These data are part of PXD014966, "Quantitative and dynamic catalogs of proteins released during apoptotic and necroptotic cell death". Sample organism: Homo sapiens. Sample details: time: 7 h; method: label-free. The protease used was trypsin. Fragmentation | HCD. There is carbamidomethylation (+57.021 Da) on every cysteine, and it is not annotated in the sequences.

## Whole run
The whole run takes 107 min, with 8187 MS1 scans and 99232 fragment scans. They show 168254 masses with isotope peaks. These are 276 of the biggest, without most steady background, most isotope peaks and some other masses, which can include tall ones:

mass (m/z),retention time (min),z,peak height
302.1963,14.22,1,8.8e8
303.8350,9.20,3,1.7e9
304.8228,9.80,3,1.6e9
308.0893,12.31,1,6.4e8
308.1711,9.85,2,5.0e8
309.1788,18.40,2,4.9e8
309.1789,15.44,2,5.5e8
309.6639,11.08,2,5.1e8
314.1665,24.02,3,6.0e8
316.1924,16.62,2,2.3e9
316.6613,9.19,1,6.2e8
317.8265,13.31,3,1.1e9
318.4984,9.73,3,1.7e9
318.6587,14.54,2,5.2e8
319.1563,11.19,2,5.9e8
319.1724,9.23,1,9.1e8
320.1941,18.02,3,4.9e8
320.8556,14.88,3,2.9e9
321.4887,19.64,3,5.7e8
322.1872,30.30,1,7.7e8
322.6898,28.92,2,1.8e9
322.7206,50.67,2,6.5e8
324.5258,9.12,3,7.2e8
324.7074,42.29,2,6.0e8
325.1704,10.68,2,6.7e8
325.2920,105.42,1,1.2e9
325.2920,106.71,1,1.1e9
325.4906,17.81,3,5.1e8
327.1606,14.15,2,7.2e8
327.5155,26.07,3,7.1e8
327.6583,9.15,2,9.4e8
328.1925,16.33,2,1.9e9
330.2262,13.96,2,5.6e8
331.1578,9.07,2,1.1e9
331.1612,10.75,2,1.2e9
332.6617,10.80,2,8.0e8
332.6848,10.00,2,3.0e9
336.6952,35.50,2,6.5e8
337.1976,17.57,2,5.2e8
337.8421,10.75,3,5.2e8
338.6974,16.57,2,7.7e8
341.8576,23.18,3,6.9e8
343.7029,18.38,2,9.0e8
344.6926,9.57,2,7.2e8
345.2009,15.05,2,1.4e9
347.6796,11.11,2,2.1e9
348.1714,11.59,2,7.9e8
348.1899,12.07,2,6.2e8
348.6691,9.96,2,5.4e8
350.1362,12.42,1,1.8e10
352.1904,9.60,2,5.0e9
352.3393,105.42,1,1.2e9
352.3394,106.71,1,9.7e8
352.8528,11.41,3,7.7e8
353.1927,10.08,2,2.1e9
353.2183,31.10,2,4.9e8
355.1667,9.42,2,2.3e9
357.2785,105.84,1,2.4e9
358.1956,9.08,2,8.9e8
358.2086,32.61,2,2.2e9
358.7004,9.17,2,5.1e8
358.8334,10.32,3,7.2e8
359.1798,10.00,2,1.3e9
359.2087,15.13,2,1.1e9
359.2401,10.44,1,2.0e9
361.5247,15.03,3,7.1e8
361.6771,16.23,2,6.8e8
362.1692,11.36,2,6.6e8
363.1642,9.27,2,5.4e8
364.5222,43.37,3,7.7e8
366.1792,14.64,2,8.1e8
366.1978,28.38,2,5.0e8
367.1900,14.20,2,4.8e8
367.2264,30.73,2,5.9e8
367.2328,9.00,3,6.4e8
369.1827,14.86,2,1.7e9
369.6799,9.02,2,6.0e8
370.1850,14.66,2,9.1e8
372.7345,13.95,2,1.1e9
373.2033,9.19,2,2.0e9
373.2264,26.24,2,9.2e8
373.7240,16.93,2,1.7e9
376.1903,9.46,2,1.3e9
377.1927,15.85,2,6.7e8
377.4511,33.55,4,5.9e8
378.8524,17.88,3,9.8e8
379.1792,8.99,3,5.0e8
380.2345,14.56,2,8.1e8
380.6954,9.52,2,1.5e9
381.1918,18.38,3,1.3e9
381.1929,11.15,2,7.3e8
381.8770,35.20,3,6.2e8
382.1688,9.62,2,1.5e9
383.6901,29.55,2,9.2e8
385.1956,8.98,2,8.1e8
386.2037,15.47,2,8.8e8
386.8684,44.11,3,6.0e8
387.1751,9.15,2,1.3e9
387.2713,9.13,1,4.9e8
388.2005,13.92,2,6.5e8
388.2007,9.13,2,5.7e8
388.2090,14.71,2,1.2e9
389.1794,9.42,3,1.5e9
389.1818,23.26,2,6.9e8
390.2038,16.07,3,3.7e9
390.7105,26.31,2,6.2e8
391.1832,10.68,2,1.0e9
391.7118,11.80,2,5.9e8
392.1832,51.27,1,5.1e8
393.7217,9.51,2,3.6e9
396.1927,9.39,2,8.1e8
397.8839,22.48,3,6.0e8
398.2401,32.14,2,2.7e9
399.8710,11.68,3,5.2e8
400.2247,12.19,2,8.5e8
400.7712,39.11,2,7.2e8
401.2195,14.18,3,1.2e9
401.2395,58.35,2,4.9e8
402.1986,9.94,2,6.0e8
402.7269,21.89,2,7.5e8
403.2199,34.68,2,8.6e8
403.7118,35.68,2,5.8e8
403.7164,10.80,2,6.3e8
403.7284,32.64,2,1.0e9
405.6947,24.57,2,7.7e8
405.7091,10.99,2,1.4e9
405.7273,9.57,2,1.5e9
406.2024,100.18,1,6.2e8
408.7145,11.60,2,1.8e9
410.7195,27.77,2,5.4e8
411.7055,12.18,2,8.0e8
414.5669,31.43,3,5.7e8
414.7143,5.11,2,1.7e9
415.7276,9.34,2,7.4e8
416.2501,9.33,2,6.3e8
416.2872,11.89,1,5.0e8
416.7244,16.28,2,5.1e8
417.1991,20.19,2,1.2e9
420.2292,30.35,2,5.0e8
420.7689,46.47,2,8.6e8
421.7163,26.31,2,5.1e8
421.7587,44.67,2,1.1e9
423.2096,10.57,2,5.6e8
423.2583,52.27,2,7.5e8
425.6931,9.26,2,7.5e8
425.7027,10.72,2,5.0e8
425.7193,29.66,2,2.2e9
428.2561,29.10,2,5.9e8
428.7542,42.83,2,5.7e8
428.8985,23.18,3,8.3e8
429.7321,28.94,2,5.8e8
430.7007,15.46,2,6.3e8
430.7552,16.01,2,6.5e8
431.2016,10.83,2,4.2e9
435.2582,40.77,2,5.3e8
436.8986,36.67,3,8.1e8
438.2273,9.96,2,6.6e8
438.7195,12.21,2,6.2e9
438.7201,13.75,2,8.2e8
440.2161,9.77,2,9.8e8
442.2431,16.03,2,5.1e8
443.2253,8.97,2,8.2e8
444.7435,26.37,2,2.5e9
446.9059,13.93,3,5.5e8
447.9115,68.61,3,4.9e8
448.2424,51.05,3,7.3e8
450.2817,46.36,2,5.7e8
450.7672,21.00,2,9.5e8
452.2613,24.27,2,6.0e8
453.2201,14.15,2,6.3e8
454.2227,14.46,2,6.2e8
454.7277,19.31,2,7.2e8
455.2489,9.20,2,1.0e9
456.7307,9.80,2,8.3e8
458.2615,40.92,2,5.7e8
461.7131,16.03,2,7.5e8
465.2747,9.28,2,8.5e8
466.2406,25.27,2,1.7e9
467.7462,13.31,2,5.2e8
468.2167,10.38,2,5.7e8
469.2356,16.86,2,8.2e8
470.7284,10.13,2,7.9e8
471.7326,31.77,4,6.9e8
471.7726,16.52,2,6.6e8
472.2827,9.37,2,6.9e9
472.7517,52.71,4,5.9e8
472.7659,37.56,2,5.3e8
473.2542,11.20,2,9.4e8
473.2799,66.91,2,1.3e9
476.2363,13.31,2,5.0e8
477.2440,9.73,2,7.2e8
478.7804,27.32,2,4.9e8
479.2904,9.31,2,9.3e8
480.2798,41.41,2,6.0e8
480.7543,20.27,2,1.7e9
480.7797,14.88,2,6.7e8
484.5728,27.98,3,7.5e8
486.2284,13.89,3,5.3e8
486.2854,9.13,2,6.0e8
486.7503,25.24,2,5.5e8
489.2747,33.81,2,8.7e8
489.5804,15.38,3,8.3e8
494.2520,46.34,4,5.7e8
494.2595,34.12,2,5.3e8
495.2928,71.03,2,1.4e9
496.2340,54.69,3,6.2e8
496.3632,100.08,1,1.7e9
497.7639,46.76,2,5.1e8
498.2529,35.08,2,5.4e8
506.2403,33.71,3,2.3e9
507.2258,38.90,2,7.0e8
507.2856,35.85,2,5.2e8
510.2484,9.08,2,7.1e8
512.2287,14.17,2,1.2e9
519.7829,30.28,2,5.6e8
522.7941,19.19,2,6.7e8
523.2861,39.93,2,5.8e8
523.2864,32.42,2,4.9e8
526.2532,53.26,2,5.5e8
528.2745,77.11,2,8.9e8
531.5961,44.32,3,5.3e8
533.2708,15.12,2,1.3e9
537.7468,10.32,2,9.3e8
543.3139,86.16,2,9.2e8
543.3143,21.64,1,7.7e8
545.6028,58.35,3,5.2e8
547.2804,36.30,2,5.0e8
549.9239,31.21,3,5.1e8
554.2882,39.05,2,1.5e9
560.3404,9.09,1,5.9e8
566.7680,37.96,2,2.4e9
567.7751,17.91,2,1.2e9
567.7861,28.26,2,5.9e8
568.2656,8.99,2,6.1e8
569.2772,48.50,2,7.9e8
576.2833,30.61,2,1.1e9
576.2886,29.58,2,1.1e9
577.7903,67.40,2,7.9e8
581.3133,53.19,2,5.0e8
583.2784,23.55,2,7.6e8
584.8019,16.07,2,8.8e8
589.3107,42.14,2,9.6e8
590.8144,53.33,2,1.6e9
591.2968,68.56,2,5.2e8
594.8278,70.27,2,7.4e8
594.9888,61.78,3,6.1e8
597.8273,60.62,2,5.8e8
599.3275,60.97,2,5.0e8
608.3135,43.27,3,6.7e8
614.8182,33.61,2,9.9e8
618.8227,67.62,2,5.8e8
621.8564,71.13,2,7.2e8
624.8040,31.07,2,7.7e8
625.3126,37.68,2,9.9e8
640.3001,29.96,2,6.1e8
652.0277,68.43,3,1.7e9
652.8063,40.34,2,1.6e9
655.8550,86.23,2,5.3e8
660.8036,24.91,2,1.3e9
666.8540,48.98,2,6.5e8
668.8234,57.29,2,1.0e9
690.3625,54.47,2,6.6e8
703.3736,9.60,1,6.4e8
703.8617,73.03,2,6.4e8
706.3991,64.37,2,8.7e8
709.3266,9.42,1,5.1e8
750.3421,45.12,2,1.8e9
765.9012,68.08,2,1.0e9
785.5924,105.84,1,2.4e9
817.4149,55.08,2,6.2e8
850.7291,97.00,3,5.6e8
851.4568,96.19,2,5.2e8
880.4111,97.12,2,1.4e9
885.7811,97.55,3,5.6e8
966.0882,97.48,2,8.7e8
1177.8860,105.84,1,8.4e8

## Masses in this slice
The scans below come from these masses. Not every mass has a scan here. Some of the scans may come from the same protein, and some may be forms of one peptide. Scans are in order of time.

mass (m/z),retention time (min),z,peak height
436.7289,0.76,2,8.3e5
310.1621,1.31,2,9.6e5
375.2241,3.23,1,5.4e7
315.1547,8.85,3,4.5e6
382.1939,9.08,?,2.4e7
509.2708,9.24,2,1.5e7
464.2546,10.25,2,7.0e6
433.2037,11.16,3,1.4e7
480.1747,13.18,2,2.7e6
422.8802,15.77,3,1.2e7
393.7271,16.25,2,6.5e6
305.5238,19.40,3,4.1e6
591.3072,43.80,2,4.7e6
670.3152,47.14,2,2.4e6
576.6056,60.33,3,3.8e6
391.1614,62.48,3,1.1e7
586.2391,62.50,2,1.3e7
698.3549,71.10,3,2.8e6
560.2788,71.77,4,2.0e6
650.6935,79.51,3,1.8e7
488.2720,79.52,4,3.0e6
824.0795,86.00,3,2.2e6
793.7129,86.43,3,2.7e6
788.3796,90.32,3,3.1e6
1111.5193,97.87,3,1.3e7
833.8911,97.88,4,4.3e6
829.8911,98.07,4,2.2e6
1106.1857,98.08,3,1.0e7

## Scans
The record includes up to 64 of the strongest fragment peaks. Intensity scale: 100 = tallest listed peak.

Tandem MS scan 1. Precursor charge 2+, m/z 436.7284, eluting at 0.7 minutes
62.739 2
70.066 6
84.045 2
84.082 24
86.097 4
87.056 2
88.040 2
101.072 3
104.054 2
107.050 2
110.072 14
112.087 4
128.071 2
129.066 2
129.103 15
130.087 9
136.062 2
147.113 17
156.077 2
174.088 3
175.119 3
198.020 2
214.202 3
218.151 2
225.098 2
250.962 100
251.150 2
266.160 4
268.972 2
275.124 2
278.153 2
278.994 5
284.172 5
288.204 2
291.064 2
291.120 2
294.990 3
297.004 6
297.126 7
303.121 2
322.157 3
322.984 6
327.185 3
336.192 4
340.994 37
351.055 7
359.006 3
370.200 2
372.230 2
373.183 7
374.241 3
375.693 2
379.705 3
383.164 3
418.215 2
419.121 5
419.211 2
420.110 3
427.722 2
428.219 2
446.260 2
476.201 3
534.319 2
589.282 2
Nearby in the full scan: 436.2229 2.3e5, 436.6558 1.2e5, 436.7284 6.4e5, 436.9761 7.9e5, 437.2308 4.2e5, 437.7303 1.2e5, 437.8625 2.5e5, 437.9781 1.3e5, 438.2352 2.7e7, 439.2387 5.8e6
Identified fragments: 84.08 [Imm-K-NH3], 147.11 [y1], 129.10 [y1-H2O], 110.07 [Imm-H], 130.09 [y1-NH3], 284.17 [y2], 266.16 [y2-H2O], 336.19 [y5^2+], 86.10 [Imm-L/I], 476.20 [b4], 174.09 [a2], 379.71 [y6^2+], 428.22 [precursor-NH3^2+], 589.28 [b5], 534.32 [y4], 87.06 [a1], 427.72 [precursor-H2O^2+]
Peptide candidates:
#1 NSHHIHK - firm, 99%
Source protein: Wings apart-like protein homolog (WAPL, Q7Z5K2)

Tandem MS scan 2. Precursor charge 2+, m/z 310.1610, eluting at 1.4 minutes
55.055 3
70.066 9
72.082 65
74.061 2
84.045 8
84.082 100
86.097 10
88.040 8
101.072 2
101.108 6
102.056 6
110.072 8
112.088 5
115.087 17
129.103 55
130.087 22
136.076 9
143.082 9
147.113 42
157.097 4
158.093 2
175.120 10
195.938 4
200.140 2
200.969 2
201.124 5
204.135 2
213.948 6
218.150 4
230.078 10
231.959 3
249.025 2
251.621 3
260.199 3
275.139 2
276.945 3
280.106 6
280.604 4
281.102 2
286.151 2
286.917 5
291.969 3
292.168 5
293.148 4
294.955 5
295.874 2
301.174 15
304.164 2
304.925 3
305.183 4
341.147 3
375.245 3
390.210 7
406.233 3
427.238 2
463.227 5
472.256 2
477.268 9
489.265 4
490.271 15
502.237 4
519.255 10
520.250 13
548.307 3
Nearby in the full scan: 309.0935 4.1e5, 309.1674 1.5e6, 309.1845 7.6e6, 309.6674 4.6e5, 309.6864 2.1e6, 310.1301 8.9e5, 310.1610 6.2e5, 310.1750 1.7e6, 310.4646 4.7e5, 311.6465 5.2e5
Identified fragments: 72.08 [Imm-V], 129.10 [a2], 520.25 [y6], 175.12 [y1], 463.23 [y5], 112.09 [Imm-R-NH3], 157.10 [b2], 502.24 [y6-H2O], 251.62 [y6-H2O^2+], 158.09 [y1-NH3]
Peptide candidates:
#1 VGSGSGR - good, 85%
#2 other - speculative, 15%
Source protein: Scaffold attachment factor B2 (SAFB2, Q14151)

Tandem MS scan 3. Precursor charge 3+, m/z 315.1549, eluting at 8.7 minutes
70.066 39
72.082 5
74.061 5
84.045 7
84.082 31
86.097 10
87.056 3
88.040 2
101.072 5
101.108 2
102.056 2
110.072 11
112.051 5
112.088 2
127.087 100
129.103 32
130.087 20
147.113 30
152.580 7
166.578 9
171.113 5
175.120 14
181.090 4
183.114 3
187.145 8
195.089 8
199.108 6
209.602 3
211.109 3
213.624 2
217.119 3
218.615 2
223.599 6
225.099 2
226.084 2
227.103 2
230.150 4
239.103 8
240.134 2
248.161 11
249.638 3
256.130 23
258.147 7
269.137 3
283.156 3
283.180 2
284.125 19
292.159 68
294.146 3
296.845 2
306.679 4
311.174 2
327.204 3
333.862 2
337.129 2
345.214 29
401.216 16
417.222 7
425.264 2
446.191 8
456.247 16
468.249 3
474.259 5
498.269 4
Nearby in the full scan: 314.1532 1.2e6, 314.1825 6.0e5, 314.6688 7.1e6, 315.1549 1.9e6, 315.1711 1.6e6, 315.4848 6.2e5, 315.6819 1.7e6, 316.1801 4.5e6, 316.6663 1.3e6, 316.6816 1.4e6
Identified fragments: 70.07 [Imm-P], 401.22 [y3], 175.12 [y1], 110.07 [Imm-H], 166.58 [b3^2+], 195.09 [b2], 446.19 [b5], 84.05 [Imm-E-H2O], 223.60 [b5^2+], 498.27 [y4], 249.64 [y4^2+], 112.09 [Imm-R-NH3], 102.06 [Imm-E]
Peptide candidates:
#1 HGHGGPPER - firm, 99%
Source protein: Scaffold attachment factor B2 (SAFB2, Q14151)

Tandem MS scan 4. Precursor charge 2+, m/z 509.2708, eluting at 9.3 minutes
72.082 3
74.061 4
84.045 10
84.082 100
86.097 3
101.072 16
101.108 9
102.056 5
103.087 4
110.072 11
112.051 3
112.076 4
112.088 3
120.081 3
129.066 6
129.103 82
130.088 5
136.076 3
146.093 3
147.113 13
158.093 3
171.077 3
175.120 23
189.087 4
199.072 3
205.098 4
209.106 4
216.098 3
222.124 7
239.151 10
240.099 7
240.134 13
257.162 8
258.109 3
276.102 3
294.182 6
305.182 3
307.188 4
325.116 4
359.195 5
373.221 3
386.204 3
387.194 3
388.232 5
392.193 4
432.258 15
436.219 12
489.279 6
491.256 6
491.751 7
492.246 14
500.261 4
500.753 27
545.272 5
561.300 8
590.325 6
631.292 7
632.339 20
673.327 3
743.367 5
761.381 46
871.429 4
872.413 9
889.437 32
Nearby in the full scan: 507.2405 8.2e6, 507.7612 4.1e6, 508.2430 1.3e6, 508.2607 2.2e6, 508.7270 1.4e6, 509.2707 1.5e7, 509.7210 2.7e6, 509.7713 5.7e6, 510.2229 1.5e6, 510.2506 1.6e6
Identified fragments: 84.08 [Imm-K-NH3], 761.38 [y7], 889.44 [y8], 175.12 [y1], 632.34 [y6], 101.07 [Imm-Q], 432.26 [y4], 240.13 [b2-NH3], 436.22 [y8-H2O^2+], 84.05 [Imm-E-H2O], 239.15 [b2-H2O], 101.11 [a1], 872.41 [y8-NH3], 561.30 [y5], 257.16 [b2], 102.06 [Imm-E], 743.37 [y7-H2O], 871.43 [y8-H2O], 500.26 [precursor-H2O^2+], 72.08 [Imm-V], 112.09 [Imm-R-NH3], 158.09 [y1-NH3], 386.20 [b3]
Peptide candidates:
#1 KQEAESAVR - firm, 99%
Source protein: DnaJ homolog subfamily C member 11 (DNAJC11, Q9NVH1)

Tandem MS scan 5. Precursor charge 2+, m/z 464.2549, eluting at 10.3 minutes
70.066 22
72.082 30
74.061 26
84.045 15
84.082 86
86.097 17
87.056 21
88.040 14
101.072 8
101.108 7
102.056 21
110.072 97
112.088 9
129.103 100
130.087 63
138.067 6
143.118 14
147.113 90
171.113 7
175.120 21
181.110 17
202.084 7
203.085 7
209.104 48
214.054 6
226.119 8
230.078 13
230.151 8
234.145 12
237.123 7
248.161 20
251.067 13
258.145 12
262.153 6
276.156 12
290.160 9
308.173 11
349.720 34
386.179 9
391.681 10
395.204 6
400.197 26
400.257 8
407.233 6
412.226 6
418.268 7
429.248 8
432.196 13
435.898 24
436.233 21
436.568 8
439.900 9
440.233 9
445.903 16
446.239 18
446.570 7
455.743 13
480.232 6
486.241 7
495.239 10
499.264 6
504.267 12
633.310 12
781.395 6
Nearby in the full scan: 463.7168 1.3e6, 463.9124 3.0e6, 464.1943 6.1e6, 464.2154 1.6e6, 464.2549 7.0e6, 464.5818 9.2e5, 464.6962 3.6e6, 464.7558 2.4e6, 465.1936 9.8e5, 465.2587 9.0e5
Identified fragments: 129.10 [y1-H2O], 147.11 [y1], 84.08 [Imm-K-NH3], 130.09 [y1-NH3], 349.72 [y6^2+], 70.07 [Imm-P], 87.06 [a1], 86.10 [Imm-L/I], 88.04 [Imm-D], 455.74 [precursor-NH3^2+], 230.08 [b2], 112.09 [Imm-R-NH3], 429.25 [y4], 101.11 [Imm-K], 202.08 [a2], 781.40 [b7], 499.26 [b4], 407.23 [y7^2+]
Peptide candidates:
#1 NDLRPANK - firm, 98%
Source protein: Nuclear cap-binding protein subunit 3 (NCBP3, Q53F19)

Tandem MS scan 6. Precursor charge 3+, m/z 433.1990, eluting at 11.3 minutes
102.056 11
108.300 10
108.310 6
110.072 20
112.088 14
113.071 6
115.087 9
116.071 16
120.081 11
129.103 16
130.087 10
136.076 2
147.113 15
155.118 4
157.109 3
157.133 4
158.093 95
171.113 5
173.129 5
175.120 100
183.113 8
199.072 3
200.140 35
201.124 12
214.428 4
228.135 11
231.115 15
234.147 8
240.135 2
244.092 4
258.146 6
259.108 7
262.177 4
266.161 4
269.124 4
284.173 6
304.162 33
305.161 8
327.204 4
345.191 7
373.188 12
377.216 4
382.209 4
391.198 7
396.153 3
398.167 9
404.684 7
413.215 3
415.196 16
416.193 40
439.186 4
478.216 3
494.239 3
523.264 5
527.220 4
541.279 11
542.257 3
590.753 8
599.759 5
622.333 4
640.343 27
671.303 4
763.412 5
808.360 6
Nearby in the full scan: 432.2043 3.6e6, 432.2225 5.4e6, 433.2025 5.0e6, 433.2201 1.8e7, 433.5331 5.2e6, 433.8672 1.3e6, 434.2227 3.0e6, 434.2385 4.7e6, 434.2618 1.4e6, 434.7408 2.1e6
Identified fragments: 110.07 [Imm-H], 129.10 [y1-H2O], 147.11 [y1], 201.12 [a2], 102.06 [Imm-E], 120.08 [Imm-F], 130.09 [y1-NH3], 590.75 [y9-H2O^2+], 404.68 [y6^2+], 258.15 [y2-H2O], 808.36 [y6], 599.76 [y9^2+], 671.30 [y5], 478.22 [y7^2+], 413.22 [y3], 542.26 [y4]
Peptide candidates:
#1 VENFHEEHEK - firm, 99%
Source protein: Wings apart-like protein homolog (WAPL, Q7Z5K2)

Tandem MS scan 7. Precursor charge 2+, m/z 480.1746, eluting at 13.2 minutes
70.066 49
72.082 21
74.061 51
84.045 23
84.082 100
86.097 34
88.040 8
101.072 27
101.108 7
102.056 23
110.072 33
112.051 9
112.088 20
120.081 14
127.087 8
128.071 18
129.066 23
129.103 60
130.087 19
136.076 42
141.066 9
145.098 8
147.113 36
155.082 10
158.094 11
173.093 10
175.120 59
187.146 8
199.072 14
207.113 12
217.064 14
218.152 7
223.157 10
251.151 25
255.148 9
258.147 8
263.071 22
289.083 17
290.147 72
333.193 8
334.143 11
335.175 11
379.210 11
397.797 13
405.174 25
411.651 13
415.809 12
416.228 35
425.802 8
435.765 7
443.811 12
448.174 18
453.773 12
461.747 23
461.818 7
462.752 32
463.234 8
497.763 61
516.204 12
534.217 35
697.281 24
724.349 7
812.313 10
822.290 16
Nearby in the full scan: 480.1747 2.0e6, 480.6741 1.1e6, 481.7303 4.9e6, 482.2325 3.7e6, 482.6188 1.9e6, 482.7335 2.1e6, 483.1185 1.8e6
Identified fragments: 290.15 [y2], 175.12 [y1], 136.08 [Imm-Y], 534.22 [y4], 405.17 [y3], 697.28 [y5], 84.05 [Imm-E-H2O], 102.06 [Imm-E], 263.07 [b2], 112.09 [Imm-R-NH3], 448.17 [precursor-CH4SO^2+], 199.07 [b2-CH4SO], 516.20 [y4-H2O], 158.09 [y1-NH3], 812.31 [y6], 88.04 [Imm-D]
Peptide candidates:
#1 M[Oxidation]DYEDDR - firm, 99%
Source protein: Matrin-3 (MATR3, P43243)

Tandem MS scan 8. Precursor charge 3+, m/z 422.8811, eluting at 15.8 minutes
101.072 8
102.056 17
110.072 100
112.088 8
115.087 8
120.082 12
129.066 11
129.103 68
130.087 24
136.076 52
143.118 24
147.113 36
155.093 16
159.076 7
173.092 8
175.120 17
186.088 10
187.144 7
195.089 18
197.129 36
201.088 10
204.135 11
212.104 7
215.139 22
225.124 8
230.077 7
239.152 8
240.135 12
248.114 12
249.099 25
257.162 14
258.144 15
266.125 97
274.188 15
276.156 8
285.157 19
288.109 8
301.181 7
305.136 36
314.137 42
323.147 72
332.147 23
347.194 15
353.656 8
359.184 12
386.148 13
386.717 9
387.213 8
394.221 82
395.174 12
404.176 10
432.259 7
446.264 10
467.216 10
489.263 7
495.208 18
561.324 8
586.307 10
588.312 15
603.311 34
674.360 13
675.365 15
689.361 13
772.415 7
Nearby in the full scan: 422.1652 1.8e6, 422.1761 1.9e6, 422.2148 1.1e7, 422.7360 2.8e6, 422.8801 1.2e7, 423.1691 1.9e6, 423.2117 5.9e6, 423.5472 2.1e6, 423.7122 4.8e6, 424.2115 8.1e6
Identified fragments: 110.07 [Imm-H], 129.10 [y1-H2O], 136.08 [Imm-Y], 314.14 [b3-H2O], 147.11 [y1], 130.09 [y1-NH3], 332.15 [b3], 495.21 [b4], 195.09 [b2], 102.06 [Imm-E], 258.14 [y2-H2O], 347.19 [y3], 675.37 [y6], 395.17 [b7-H2O^2+], 404.18 [b7^2+], 467.22 [a4], 386.72 [y7^2+], 561.32 [y5], 353.66 [b6^2+], 276.16 [y2], 772.42 [y7]
Peptide candidates:
#1 HGHYPNTIAEK - firm, 99%
Source protein: Phosphoinositide 3-kinase adapter protein 1 (PIK3AP1, Q6ZUJ8)

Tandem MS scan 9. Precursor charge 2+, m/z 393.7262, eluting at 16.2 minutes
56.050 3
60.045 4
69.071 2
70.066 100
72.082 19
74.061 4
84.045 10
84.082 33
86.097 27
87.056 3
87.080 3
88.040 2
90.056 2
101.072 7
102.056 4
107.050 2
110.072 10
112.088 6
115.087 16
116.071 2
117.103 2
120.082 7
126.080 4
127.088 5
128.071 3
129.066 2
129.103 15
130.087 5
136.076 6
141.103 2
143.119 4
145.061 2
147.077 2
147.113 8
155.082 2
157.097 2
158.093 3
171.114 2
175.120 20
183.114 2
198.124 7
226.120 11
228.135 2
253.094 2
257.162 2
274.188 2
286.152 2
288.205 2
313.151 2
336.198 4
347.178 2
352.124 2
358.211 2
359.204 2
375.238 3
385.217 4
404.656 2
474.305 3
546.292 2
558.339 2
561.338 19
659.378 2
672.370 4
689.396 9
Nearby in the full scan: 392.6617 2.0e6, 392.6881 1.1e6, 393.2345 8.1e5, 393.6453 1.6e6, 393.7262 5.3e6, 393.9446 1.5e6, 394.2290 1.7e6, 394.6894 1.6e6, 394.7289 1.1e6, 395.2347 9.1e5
Identified fragments: 70.07 [Imm-P], 175.12 [y1], 72.08 [Imm-V], 561.34 [y5], 226.12 [b2], 84.05 [Imm-Q-NH3], 689.40 [y6], 198.12 [a2], 101.07 [Imm-Q], 112.09 [Imm-R-NH3], 60.05 [Imm-S], 385.22 [precursor-NH3^2+], 336.20 [y6-H2O^2+], 672.37 [y6-NH3], 74.06 [Imm-T], 158.09 [y1-NH3], 375.24 [y3], 474.31 [y4], 313.15 [b3], 274.19 [y2], 358.21 [y3-NH3], 257.16 [y2-NH3]
Peptide candidates:
#1 PQSVTVR - firm, 99%
Source protein: Wings apart-like protein homolog (WAPL, Q7Z5K2)

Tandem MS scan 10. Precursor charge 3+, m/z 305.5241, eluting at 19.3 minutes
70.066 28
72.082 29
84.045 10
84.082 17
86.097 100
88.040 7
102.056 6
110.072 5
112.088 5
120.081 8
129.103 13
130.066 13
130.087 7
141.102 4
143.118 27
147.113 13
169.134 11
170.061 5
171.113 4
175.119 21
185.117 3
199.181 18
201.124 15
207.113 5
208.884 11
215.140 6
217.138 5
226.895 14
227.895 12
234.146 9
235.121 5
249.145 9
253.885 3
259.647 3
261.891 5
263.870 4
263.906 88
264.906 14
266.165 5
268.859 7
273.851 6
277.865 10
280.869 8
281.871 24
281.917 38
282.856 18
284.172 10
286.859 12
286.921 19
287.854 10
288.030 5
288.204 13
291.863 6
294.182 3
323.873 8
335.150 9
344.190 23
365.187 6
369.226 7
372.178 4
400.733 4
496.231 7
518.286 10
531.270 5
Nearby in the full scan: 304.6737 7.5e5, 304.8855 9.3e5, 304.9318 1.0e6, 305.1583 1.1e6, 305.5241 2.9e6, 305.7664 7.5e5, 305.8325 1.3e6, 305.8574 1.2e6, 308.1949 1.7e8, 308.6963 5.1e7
Identified fragments: 86.10 [Imm-L/I], 72.08 [Imm-V], 70.07 [Imm-P], 143.12 [a2], 84.08 [Imm-K-NH3], 129.10 [y1-H2O], 147.11 [y1], 518.29 [y4], 284.17 [y2], 130.09 [y1-NH3], 110.07 [Imm-H], 266.17 [y2-H2O], 171.11 [b2], 372.18 [int PHH], 259.65 [y4^2+]
Peptide candidates:
#1 AVLIPHHK - good, 90%
Source protein: SEC23-interacting protein (SEC23IP, Q9Y6Y8)

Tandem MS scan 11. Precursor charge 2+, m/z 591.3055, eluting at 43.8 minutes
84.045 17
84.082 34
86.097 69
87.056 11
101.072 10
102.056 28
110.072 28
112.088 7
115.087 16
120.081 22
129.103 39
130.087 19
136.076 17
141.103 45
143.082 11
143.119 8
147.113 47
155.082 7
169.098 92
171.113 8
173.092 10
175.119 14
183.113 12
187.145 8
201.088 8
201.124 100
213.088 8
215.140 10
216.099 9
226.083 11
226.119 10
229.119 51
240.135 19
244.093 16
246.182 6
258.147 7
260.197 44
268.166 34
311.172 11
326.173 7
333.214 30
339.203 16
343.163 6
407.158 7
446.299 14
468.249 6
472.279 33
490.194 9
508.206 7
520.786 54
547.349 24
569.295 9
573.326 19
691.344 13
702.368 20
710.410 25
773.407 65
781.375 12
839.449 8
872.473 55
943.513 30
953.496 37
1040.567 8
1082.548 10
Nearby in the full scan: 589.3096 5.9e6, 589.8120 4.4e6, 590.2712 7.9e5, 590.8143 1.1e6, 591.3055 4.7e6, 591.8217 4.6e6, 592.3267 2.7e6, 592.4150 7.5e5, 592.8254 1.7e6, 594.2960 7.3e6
Identified fragments: 201.12 [a2], 86.10 [Imm-L/I], 229.12 [b2], 147.11 [y1], 129.10 [y1-H2O], 953.50 [y8], 84.08 [Imm-K-NH3], 333.21 [y3], 102.06 [Imm-E], 710.41 [y6], 547.35 [y5], 130.09 [y1-NH3], 136.08 [Imm-Y], 84.05 [Imm-E-H2O], 446.30 [y4], 87.06 [Imm-N], 1082.55 [y9], 839.45 [y7], 407.16 [int NEY], 508.21 [int NEYT], 246.18 [y2], 343.16 [b3], 468.25 [y8-H2O^2+]
Peptide candidates:
#1 VENEYTISVK - firm, 99%
Source protein: Phosphoinositide 3-kinase adapter protein 1 (PIK3AP1, Q6ZUJ8)

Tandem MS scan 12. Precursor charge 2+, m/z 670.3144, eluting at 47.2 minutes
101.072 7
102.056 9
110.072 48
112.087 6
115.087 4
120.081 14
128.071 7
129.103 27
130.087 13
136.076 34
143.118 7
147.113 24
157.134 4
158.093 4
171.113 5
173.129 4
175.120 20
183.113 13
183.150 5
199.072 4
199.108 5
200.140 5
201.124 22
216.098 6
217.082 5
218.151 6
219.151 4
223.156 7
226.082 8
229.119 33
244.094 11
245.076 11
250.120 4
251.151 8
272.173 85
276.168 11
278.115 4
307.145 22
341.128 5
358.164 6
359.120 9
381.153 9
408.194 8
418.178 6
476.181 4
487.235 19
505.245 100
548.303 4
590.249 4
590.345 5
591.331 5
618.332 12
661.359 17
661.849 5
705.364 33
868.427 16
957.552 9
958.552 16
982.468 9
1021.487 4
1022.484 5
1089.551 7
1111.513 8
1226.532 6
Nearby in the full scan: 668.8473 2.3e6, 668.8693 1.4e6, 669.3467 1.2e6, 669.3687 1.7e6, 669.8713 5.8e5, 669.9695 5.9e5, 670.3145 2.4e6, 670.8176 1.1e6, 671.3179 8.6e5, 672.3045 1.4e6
Identified fragments: 505.25 [y4], 136.08 [Imm-Y], 705.36 [y6], 229.12 [b2], 129.10 [y1-H2O], 147.11 [y1], 307.15 [y2], 201.12 [a2], 487.24 [y4-H2O], 868.43 [y7], 130.09 [y1-NH3], 618.33 [y5], 244.09 [int EN], 245.08 [int DE], 359.12 [int DEN], 102.06 [Imm-E], 982.47 [y8], 408.19 [y3], 1111.51 [y9], 226.08 [int EN-H2O], 1226.53 [y10], 358.16 [b3], 216.10 [int EN-CO], 217.08 [int DE-CO], 171.11 [int PT-CO], 199.11 [int PT], 250.12 [int NY-CO], 278.12 [int NY]
Peptide candidates:
#1 IDENYSLPTCK - firm, 99%
Source protein: SEC23-interacting protein (SEC23IP, Q9Y6Y8)

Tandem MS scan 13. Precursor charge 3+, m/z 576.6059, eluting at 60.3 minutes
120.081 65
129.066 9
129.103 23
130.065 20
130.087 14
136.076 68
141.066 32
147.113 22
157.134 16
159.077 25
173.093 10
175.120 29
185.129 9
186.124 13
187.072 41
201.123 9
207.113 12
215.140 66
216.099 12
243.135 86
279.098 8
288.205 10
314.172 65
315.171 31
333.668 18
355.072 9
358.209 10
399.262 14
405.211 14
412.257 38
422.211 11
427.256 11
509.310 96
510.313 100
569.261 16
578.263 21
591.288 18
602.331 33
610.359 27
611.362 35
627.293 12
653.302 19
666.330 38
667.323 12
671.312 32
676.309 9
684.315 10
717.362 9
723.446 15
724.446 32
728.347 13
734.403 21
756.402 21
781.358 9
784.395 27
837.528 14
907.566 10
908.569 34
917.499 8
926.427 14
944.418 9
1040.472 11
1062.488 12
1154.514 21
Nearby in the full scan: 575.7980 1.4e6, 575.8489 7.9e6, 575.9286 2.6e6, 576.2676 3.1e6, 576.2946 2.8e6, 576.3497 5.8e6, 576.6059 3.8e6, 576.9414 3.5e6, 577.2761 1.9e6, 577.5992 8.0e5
Identified fragments: 136.08 [Imm-Y], 120.08 [Imm-F], 666.33 [y6], 602.33 [y6-CH4SO], 671.31 [b6], 784.40 [b7], 129.10 [y1-H2O], 147.11 [y1], 756.40 [a7], 653.30 [b6-H2O], 333.67 [y6^2+], 130.09 [y1-NH3], 1062.49 [b9], 422.21 [y4], 1040.47 [y9-NH3], 358.21 [y4-CH4SO], 944.42 [y8], 781.36 [y7], 717.36 [y7-CH4SO]
Peptide candidates:
#1 DRPQSSIYDPFAGM[Oxidation]K - good, 90%
Source protein: Phosphoinositide 3-kinase adapter protein 1 (PIK3AP1, Q6ZUJ8)
Likely interfering peptide: LEAIITPPPAK/2 at m/z 575.35, with 243.14 [b2], 314.17 [b3], 412.26 [y4], 427.26 [b4], 509.31 [y5], 610.36 [y6], 723.45 [y7], 907.57 [y9]

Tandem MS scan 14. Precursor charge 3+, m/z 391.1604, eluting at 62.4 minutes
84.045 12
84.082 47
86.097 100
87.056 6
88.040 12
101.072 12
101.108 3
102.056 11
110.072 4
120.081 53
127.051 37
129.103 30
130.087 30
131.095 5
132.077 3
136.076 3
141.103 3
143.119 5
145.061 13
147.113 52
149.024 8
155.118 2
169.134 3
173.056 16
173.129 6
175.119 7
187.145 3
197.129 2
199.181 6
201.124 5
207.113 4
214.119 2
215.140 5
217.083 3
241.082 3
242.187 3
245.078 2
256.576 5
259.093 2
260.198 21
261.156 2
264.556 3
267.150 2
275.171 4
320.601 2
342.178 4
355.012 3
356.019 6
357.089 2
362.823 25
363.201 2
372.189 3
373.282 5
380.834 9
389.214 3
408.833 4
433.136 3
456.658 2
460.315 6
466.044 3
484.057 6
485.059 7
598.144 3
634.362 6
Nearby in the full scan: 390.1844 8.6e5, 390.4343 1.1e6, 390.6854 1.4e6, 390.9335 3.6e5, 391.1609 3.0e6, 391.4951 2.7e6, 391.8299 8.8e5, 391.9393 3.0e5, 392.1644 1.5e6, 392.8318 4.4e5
Identified fragments: 86.10 [Imm-L/I], 147.11 [y1], 84.08 [Imm-K-NH3], 130.09 [y1-NH3], 129.10 [y1-H2O], 260.20 [y2], 173.06 [b2], 145.06 [a2], 88.04 [Imm-D], 84.05 [Imm-E-H2O], 102.06 [Imm-E], 460.32 [y4], 484.06 [b4], 373.28 [y3], 242.19 [y2-H2O], 466.04 [b4-H2O], 187.15 [y3^2+], 101.11 [Imm-K], 355.01 [b3]
Peptide candidates:
#1 GDEELDSLIK, carrying an iron(III) ion in place of three protons (+52.911 Da) at an undetermined site - good, 90%
Source protein: Histone H2A.Z (H2AZ1, P0C0S5) (or a close relative)

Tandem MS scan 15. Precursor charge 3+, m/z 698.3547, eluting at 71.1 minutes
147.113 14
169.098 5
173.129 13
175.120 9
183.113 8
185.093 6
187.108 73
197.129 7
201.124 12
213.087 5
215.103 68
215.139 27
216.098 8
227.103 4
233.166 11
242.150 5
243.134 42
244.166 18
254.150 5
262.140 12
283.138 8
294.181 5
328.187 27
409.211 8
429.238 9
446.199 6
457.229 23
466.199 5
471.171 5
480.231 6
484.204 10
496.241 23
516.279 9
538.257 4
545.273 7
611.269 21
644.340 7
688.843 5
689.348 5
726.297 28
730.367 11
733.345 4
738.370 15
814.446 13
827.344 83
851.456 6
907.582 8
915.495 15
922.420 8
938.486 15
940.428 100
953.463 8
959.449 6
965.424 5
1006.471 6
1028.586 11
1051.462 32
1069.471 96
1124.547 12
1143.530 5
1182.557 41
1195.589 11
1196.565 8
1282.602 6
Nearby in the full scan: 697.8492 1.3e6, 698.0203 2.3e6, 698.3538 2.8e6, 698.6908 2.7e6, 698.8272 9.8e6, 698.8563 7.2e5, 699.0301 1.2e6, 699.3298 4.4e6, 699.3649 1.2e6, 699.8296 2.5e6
Identified fragments: 244.17 [y2], 915.50 [y9], 938.49 [y18^2+], 147.11 [y1], 814.45 [y8], 1028.59 [y10], 516.28 [y5], 644.34 [y6], 965.42 [b9]
Peptide candidates:
#1 ESTTTPGQYVLTGLQSGQPK selected as M+1 - good, 90%

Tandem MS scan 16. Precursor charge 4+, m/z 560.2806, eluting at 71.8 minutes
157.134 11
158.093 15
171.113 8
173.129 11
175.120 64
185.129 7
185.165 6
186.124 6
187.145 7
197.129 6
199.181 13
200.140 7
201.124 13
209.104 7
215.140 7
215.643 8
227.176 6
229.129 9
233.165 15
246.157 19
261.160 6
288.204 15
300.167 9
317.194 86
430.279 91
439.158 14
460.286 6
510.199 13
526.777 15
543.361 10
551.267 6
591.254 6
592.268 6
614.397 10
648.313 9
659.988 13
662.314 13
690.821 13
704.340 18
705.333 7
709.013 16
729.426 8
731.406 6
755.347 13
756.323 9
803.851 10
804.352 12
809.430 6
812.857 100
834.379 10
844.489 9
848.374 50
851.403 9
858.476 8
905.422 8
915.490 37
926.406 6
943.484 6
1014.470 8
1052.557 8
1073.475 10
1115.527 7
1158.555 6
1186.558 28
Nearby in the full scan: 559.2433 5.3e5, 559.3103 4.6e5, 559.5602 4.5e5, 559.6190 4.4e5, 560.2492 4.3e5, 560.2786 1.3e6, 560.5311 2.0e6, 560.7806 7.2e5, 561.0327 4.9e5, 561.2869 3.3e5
Identified fragments: 812.86 [b14^2+], 430.28 [y4], 317.19 [y3], 175.12 [y1], 848.37 [b15^2+], 915.49 [y9], 1186.56 [b10], 246.16 [y2], 704.34 [b6], 709.01 [y19^3+], 158.09 [y1-NH3], 233.17 [a2], 526.78 [y10^2+], 439.16 [int HGED], 199.18 [int LL-CO], 662.31 [b11^2+], 755.35 [b13^2+], 659.99 [y18^3+], 690.82 [b12^2+], 804.35 [b14-NH3^2+], 157.13 [int AL-CO], 543.36 [y5], 614.40 [y6], 803.85 [b14-H2O^2+], 834.38 [b7-NH3], 851.40 [b7], 229.13 [y2-NH3], 300.17 [y3-NH3], 729.43 [y7], 1014.47 [b8], 215.64 [y4^2+], 858.48 [y8], 1052.56 [y10], 1115.53 [b9], 209.10 [int AH], 185.13 [int AL], 1158.56 [a10], 261.16 [b2], 227.18 [int LL]
Peptide candidates:
#1 LFDRGDFYTAHGEDALLAAR - firm, 99%
Source protein: DNA mismatch repair protein Msh2 (MSH2, P43246)

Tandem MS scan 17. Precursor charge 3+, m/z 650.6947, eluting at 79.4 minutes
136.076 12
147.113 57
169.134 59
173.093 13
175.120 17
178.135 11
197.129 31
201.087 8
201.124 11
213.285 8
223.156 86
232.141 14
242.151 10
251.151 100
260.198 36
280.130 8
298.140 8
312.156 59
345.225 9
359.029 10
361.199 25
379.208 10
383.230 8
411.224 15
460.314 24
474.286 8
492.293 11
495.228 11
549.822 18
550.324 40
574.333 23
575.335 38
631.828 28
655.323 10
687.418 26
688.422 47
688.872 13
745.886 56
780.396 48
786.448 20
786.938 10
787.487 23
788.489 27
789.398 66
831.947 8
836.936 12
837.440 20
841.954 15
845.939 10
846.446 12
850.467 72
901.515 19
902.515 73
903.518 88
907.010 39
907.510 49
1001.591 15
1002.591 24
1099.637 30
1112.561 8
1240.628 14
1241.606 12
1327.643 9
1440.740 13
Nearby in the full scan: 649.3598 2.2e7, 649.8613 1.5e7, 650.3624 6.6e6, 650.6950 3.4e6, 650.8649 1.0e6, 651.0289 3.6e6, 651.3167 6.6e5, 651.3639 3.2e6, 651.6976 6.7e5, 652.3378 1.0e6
Compared with scan 14, this peptide measures about 778.60 Da heavier. The peaks in common include that scan's y1, y2 and y4.
Identified fragments: 251.15 [b2], 223.16 [a2], 850.47 [y15^2+], 789.40 [b14^2+], 147.11 [y1], 745.89 [b13^2+], 907.51 [y16^2+ 13C], 780.40 [b14-H2O^2+], 688.42 [y6], 907.01 [y16^2+], 260.20 [y2], 631.83 [b11^2+], 361.20 [b3-H2O], 460.31 [y4], 837.44 [b15-H2O^2+ 13C], 841.95 [y15-NH3^2+], 846.45 [b15^2+ 13C], 836.94 [b15-H2O^2+], 201.12 [int SL], 492.29 [b4], 242.15 [int LQ], 379.21 [b3], 845.94 [b15^2+], 474.29 [b4-H2O]
Peptide candidates:
#1 HLQLAIRGDEELDSLIK - firm, 99%
Source protein: Histone H2A.Z (H2AZ1, P0C0S5) (or a close relative)
Likely interfering peptide: EAPVDVLTQIGR/2 at m/z 649.36, with 175.12 [y1], 201.09 [b2], 232.14 [y2], 298.14 [b3], 345.23 [y3], 574.33 [y5], 687.42 [y6], 901.52 [y8]

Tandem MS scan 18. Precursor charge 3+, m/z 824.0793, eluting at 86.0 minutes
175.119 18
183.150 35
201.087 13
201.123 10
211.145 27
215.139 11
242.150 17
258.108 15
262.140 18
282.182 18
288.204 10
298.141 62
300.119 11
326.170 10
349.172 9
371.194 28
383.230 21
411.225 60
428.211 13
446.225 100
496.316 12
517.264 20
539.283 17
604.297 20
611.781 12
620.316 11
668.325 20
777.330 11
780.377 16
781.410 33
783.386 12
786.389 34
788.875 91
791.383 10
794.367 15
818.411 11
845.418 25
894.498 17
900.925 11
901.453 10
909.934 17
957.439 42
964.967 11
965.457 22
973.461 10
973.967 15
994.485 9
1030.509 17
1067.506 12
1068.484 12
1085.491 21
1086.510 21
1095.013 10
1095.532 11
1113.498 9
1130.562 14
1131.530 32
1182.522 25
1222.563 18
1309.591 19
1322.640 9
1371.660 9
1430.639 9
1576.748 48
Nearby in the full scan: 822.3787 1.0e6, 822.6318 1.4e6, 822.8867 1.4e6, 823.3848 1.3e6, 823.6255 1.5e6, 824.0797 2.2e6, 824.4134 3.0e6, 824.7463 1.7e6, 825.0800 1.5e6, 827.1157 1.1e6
Identified fragments: 446.23 [y4], 788.88 [y14^2+], 298.14 [int PAE], 411.23 [b4], 1576.75 [y14], 957.44 [y8], 183.15 [a2], 786.39 [y21^3+], 781.41 [b7], 371.19 [int ELQ], 211.15 [b2], 845.42 [y15^2+], 965.46 [y17-NH3^2+], 1085.49 [y9], 1086.51 [y19-NH3^2+], 383.23 [a4], 604.30 [y6], 668.33 [int PAELQE], 517.26 [y5], 1309.59 [y11], 262.14 [y2], 1222.56 [y10], 282.18 [b3], 909.93 [y16^2+], 242.15 [int LQ], 1030.51 [y18^2+], 539.28 [int PAELQ], 894.50 [b8], 794.37 [y7], 258.11 [int QE], 973.97 [y17^2+], 428.21 [y4-H2O], 201.09 [int AE], 611.78 [y10^2+], 620.32 [int PGLSHQ], 300.12 [int PSD], 818.41 [precursor-NH3^3+], 964.97 [y17-H2O^2+], 900.93 [y16-H2O^2+], 201.12 [int LS], 349.17 [y3]
Peptide candidates:
#1 LPAELQELPGLSHQYW[Trp->Kynurenin]SAPSDK - good, 90%
Source protein: DNA repair nuclease/redox regulator APEX1 (APEX1, P27695)

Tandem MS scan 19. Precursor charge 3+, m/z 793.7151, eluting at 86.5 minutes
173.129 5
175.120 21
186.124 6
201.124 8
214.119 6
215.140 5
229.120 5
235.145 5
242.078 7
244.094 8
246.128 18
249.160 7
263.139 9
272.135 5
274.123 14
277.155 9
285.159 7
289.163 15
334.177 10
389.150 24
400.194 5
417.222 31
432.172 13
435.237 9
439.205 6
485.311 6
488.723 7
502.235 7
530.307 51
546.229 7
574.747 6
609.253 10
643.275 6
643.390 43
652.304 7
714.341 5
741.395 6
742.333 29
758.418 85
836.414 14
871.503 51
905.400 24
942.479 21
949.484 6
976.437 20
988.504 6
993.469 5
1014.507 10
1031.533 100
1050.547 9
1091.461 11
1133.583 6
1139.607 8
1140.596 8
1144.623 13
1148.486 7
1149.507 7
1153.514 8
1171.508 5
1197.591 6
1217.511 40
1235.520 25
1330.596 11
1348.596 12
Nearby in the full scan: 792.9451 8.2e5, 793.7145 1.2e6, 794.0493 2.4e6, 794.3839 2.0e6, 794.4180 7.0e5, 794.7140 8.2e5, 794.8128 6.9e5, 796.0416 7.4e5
Identified fragments: 1031.53 [y8], 758.42 [y6], 871.50 [y7], 530.31 [y4], 643.39 [y5], 1217.51 [b11-H2O], 417.22 [y3], 742.33 [b6], 1235.52 [b11], 389.15 [int CLD], 905.40 [b7], 175.12 [y1], 976.44 [b8], 246.13 [int IC-CO], 289.16 [y2], 274.12 [int IC], 1144.62 [y9], 432.17 [b3], 1348.60 [b12], 1091.46 [b9], 1330.60 [b12-H2O], 609.25 [b11-H2O^2+], 334.18 [int VYA], 1014.51 [y8-NH3], 263.14 [int VY], 201.12 [int SI], 244.09 [int ADG], 1148.49 [b10], 502.24 [int ICLD], 488.72 [b8^2+], 574.75 [b10^2+], 741.40 [y6-NH3], 214.12 [int NV], 186.12 [int NV-CO], 272.14 [y2-NH3], 173.13 [int SI-CO], 400.19 [y3-NH3], 714.34 [a6], 229.12 [int LD], 235.15 [int VY-CO]
Peptide candidates:
#1 M[Oxidation]FHPNVYADGSICLDILQNR - firm, 99%
Source protein: Ubiquitin-conjugating enzyme E2 A (UBE2A, P49459) (or a close relative)

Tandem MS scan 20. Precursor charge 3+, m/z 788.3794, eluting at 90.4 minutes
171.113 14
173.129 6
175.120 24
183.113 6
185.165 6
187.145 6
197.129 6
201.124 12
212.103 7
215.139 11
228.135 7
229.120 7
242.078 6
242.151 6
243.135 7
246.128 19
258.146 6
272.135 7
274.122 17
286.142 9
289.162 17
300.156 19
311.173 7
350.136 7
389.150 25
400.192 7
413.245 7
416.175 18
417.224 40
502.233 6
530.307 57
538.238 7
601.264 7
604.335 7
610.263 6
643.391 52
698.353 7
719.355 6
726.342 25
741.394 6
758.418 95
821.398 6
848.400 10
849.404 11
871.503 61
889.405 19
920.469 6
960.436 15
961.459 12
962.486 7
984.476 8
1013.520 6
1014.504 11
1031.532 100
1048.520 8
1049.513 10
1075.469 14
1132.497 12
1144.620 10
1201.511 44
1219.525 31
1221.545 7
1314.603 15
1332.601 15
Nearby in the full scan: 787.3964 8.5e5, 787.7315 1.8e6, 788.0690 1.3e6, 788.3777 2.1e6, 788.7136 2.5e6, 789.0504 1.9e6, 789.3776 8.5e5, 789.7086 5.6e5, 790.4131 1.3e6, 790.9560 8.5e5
Against scan 19, this peptide measures about 16.01 Da lighter. The peaks in common include that scan's y2, y3, y4, y5, y6, y7, y8 and y9. Shifted by that mass: that scan's b3 to 416.18, b6 to 726.34, b7 to 889.41, b8 to 960.44, b9 to 1075.47.
Identified fragments: 1031.53 [y8], 758.42 [y6], 871.50 [y7], 530.31 [y4], 643.39 [y5], 1201.51 [b11-H2O], 417.22 [y3], 1219.53 [b11], 389.15 [int CLD], 726.34 [b6], 175.12 [y1], 889.41 [b7], 246.13 [int IC-CO], 416.18 [b3], 289.16 [y2], 274.12 [int IC], 960.44 [b8], 1314.60 [b12-H2O], 1332.60 [b12], 1075.47 [b9], 1132.50 [b10], 201.12 [int SI], 1014.50 [y8-NH3], 1144.62 [y9], 229.12 [int LD], 311.17 [int PNV], 538.24 [b9^2+], 400.19 [y3-NH3], 350.14 [int YAD], 212.10 [int PN], 601.26 [b11-H2O^2+], 272.14 [y2-NH3], 1013.52 [y8-H2O], 173.13 [int SI-CO], 258.15 [int GSI], 502.23 [int ICLD], 741.39 [y6-NH3], 183.11 [int SI-H2O], 610.26 [b11^2+], 242.15 [int LQ]
Peptide candidates:
#1 MFHPNVYADGSICLDILQNR - firm, 99%
Source protein: Ubiquitin-conjugating enzyme E2 A (UBE2A, P49459) (or a close relative)
Likely interfering peptide: AVELLGDIVQNCSLEDSQIEK/3 at m/z 787.39, with 171.11 [b2], 300.16 [b3], 604.34 [y5], 719.36 [y6], 848.40 [y7], 1048.52 [y9]

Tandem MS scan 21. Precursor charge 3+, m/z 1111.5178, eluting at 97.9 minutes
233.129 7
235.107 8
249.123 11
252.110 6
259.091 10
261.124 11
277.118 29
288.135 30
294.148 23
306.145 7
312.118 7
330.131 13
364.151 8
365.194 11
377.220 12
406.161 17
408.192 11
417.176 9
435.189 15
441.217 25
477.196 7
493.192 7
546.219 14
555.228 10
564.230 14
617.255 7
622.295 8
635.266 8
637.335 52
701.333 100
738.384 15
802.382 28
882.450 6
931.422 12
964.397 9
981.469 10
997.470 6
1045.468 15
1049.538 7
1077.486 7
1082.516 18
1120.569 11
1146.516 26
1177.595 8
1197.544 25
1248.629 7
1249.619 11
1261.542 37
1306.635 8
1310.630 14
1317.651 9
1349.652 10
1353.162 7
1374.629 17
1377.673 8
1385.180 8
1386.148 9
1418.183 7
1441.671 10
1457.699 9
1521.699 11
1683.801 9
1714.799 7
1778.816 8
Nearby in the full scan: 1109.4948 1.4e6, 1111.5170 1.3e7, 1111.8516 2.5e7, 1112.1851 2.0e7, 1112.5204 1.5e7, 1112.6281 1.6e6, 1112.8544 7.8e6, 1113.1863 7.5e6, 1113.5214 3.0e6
Identified fragments: 701.33 [y5], 637.34 [y5-CH4SO], 1261.54 [y10], 288.14 [b3-H2O], 277.12 [y2-NH3], 802.38 [y6], 1146.52 [y9], 1197.54 [y10-CH4SO], 441.22 [y3], 294.15 [y2], 1082.52 [y9-CH4SO], 406.16 [int FEE], 1374.63 [y11], 738.38 [y6-CH4SO], 1045.47 [y8], 435.19 [b4], 1310.63 [y11-CH4SO], 564.23 [b5], 546.22 [b5-H2O], 330.13 [int EEA], 931.42 [y7], 377.22 [y3-CH4SO], 1521.70 [y12], 365.19 [int INH], 408.19 [int PYF], 261.12 [int PY], 1441.67 [b13], 1349.65 [y22^2+], 981.47 [y8-CH4SO], 555.23 [int PYFM[Oxidation]], 259.09 [int EE], 417.18 [b4-H2O], 1457.70 [y12-CH4SO], 1683.80 [b15], 964.40 [b9], 1317.65 [y22-CH4SO^2+], 1778.82 [y14], 235.11 [int SF], 635.27 [b6], 364.15 [int SFE], 1385.18 [y23^2+], 1077.49 [b10], 1714.80 [y14-CH4SO], 477.20 [int FEEA], 617.26 [b6-H2O], 493.19 [int SFEE], 306.15 [b3], 1353.16 [y23-CH4SO^2+], 233.13 [int PY-CO], 312.12 [int EEA-H2O], 252.11 [int NH]
Peptide candidates:
#1 ASFEEASNQLINHIEQFLDTNETPYFM[Oxidation]K - firm, 99%
Source protein: X-ray repair cross-complementing protein 5 (XRCC5, P13010)

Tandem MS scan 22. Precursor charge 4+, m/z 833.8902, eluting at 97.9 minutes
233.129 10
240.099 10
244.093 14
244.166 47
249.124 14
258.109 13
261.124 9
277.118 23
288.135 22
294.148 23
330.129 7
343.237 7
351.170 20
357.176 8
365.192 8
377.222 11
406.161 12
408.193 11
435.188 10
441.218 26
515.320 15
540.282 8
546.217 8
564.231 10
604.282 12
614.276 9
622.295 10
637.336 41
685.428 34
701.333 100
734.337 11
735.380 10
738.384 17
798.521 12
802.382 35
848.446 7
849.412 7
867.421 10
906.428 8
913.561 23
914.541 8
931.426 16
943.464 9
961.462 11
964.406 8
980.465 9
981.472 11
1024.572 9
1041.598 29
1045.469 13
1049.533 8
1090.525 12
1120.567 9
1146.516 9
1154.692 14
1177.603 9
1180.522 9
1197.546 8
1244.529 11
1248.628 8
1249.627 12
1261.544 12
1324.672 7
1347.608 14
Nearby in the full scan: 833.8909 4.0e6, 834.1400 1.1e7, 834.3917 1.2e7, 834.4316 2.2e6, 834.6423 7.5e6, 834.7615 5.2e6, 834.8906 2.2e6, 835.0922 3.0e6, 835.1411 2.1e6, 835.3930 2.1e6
Same neutral mass as scan 21, at another charge and at about the same time. Recurring here: scan 21's y2, y3, y5, y6, y7, y8, y9 and y10.
Identified fragments: 701.33 [y5], 637.34 [y5-CH4SO], 802.38 [y6], 441.22 [y3], 294.15 [y2], 288.14 [b3-H2O], 351.17 [y5^2+], 738.38 [y6-CH4SO], 931.43 [y7], 1045.47 [y8], 604.28 [y4], 406.16 [int FEE], 1261.54 [y10], 377.22 [y3-CH4SO], 408.19 [int PYF], 981.47 [y8-CH4SO], 867.42 [y7-CH4SO], 435.19 [b4], 564.23 [b5], 1146.52 [y9], 964.41 [b9], 540.28 [y4-CH4SO], 1197.55 [y10-CH4SO], 546.22 [b5-H2O], 906.43 [b16^2+], 365.19 [int INH], 330.13 [int EEA]
Peptide candidates:
#1 ASFEEASNQLINHIEQFLDTNETPYFM[Oxidation]K - good, 90%
Source protein: X-ray repair cross-complementing protein 5 (XRCC5, P13010)

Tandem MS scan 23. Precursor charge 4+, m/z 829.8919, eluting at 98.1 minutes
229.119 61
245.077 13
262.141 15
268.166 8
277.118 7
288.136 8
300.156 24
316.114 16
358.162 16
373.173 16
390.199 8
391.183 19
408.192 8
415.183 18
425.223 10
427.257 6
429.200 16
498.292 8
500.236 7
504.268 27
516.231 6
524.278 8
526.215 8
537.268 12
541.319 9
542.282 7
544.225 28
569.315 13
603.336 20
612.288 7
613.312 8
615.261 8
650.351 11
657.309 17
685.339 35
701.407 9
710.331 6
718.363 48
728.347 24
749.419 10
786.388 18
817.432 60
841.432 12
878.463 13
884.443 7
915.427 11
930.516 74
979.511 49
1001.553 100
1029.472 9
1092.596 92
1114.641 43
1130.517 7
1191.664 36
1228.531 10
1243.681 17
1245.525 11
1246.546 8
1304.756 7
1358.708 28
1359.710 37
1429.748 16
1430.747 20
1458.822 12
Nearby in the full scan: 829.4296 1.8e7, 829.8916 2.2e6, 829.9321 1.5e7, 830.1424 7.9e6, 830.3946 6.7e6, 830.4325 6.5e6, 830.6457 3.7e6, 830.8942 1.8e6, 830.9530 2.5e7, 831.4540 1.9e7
Compared with scan 21, the neutral mass is about 15.99 Da lighter. Shifted by that mass: that scan's y3 to 425.22, y5 to 685.34, y6 to 786.39, y7 to 915.43, y8 to 1029.47.
Identified fragments: 685.34 [y5], 786.39 [y6], 915.43 [y7], 425.22 [y3], 1228.53 [y10-NH3], 1029.47 [y8], 408.19 [y3-NH3], 288.14 [b3-H2O], 1130.52 [y9]
Peptide candidates:
#1 ASFEEASNQLINHIEQFLDTNETPYFMK - good, 90%
Source protein: X-ray repair cross-complementing protein 5 (XRCC5, P13010)

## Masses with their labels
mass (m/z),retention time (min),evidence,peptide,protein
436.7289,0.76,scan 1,NSHHIHK,WAPL
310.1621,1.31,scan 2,VGSGSGR,SAFB2
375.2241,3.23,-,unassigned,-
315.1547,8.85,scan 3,HGHGGPPER,SAFB2
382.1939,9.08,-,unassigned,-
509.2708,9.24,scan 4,KQEAESAVR,DNAJC11
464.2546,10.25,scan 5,NDLRPANK,NCBP3
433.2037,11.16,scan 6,VENFHEEHEK,WAPL
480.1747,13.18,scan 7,M[Oxidation]DYEDDR,MATR3
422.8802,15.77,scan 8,HGHYPNTIAEK,PIK3AP1
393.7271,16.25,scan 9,PQSVTVR,WAPL
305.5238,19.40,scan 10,AVLIPHHK,SEC23IP
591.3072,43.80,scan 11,VENEYTISVK,PIK3AP1
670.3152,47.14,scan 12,IDENYSLPTCK,SEC23IP
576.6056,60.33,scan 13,DRPQSSIYDPFAGM[Oxidation]K,PIK3AP1
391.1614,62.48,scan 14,"GDEELDSLIK, carrying an iron(III) ion in place of three protons (+52.911 Da) at an undetermined site",H2AZ1 (or a close relative)
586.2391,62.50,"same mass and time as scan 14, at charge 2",GDEELDSLIK with an iron(III) ion in place of three protons (+52.911 Da); the site is not settled,H2AZ1 (or a close relative)
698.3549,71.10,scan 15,ESTTTPGQYVLTGLQSGQPK selected as M+1,-
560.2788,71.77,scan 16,LFDRGDFYTAHGEDALLAAR,MSH2
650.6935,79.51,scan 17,HLQLAIRGDEELDSLIK,H2AZ1 (or a close relative)
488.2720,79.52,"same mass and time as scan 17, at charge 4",HLQLAIRGDEELDSLIK,H2AZ1 (or a close relative)
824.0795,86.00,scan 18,LPAELQELPGLSHQYW[Trp->Kynurenin]SAPSDK,APEX1
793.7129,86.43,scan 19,M[Oxidation]FHPNVYADGSICLDILQNR,UBE2A (or a close relative)
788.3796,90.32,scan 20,MFHPNVYADGSICLDILQNR,UBE2A (or a close relative)
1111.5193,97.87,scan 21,ASFEEASNQLINHIEQFLDTNETPYFM[Oxidation]K,XRCC5
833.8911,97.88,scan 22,ASFEEASNQLINHIEQFLDTNETPYFM[Oxidation]K,XRCC5
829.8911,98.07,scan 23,ASFEEASNQLINHIEQFLDTNETPYFMK,XRCC5
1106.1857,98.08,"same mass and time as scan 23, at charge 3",ASFEEASNQLINHIEQFLDTNETPYFMK,XRCC5

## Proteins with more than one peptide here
- Scans 1, 6 and 9: 3 peptides of Wings apart-like protein homolog (WAPL, Q7Z5K2). These scans cover residues 169-185 and 576-582 of its 1190 residues.
- Scans 2 and 3: 2 peptides of Scaffold attachment factor B2 (SAFB2, Q14151). These scans cover residues 401-407 and 805-813 of its 953 residues.
- Scans 8, 11 and 13: 3 peptides of Phosphoinositide 3-kinase adapter protein 1 (PIK3AP1, Q6ZUJ8). These scans cover residues 226-235, 371-381 and 587-601 of its 805 residues.
- Scans 10 and 12: 2 peptides of SEC23-interacting protein (SEC23IP, Q9Y6Y8). These scans cover residues 805-815 and 843-850 of its 1000 residues.
- Scans 14 and 17: 2 peptides of Histone H2A.Z (H2AZ1, P0C0S5). These scans cover residues 86-102 of its 128 residues. Each could also come from a close relative.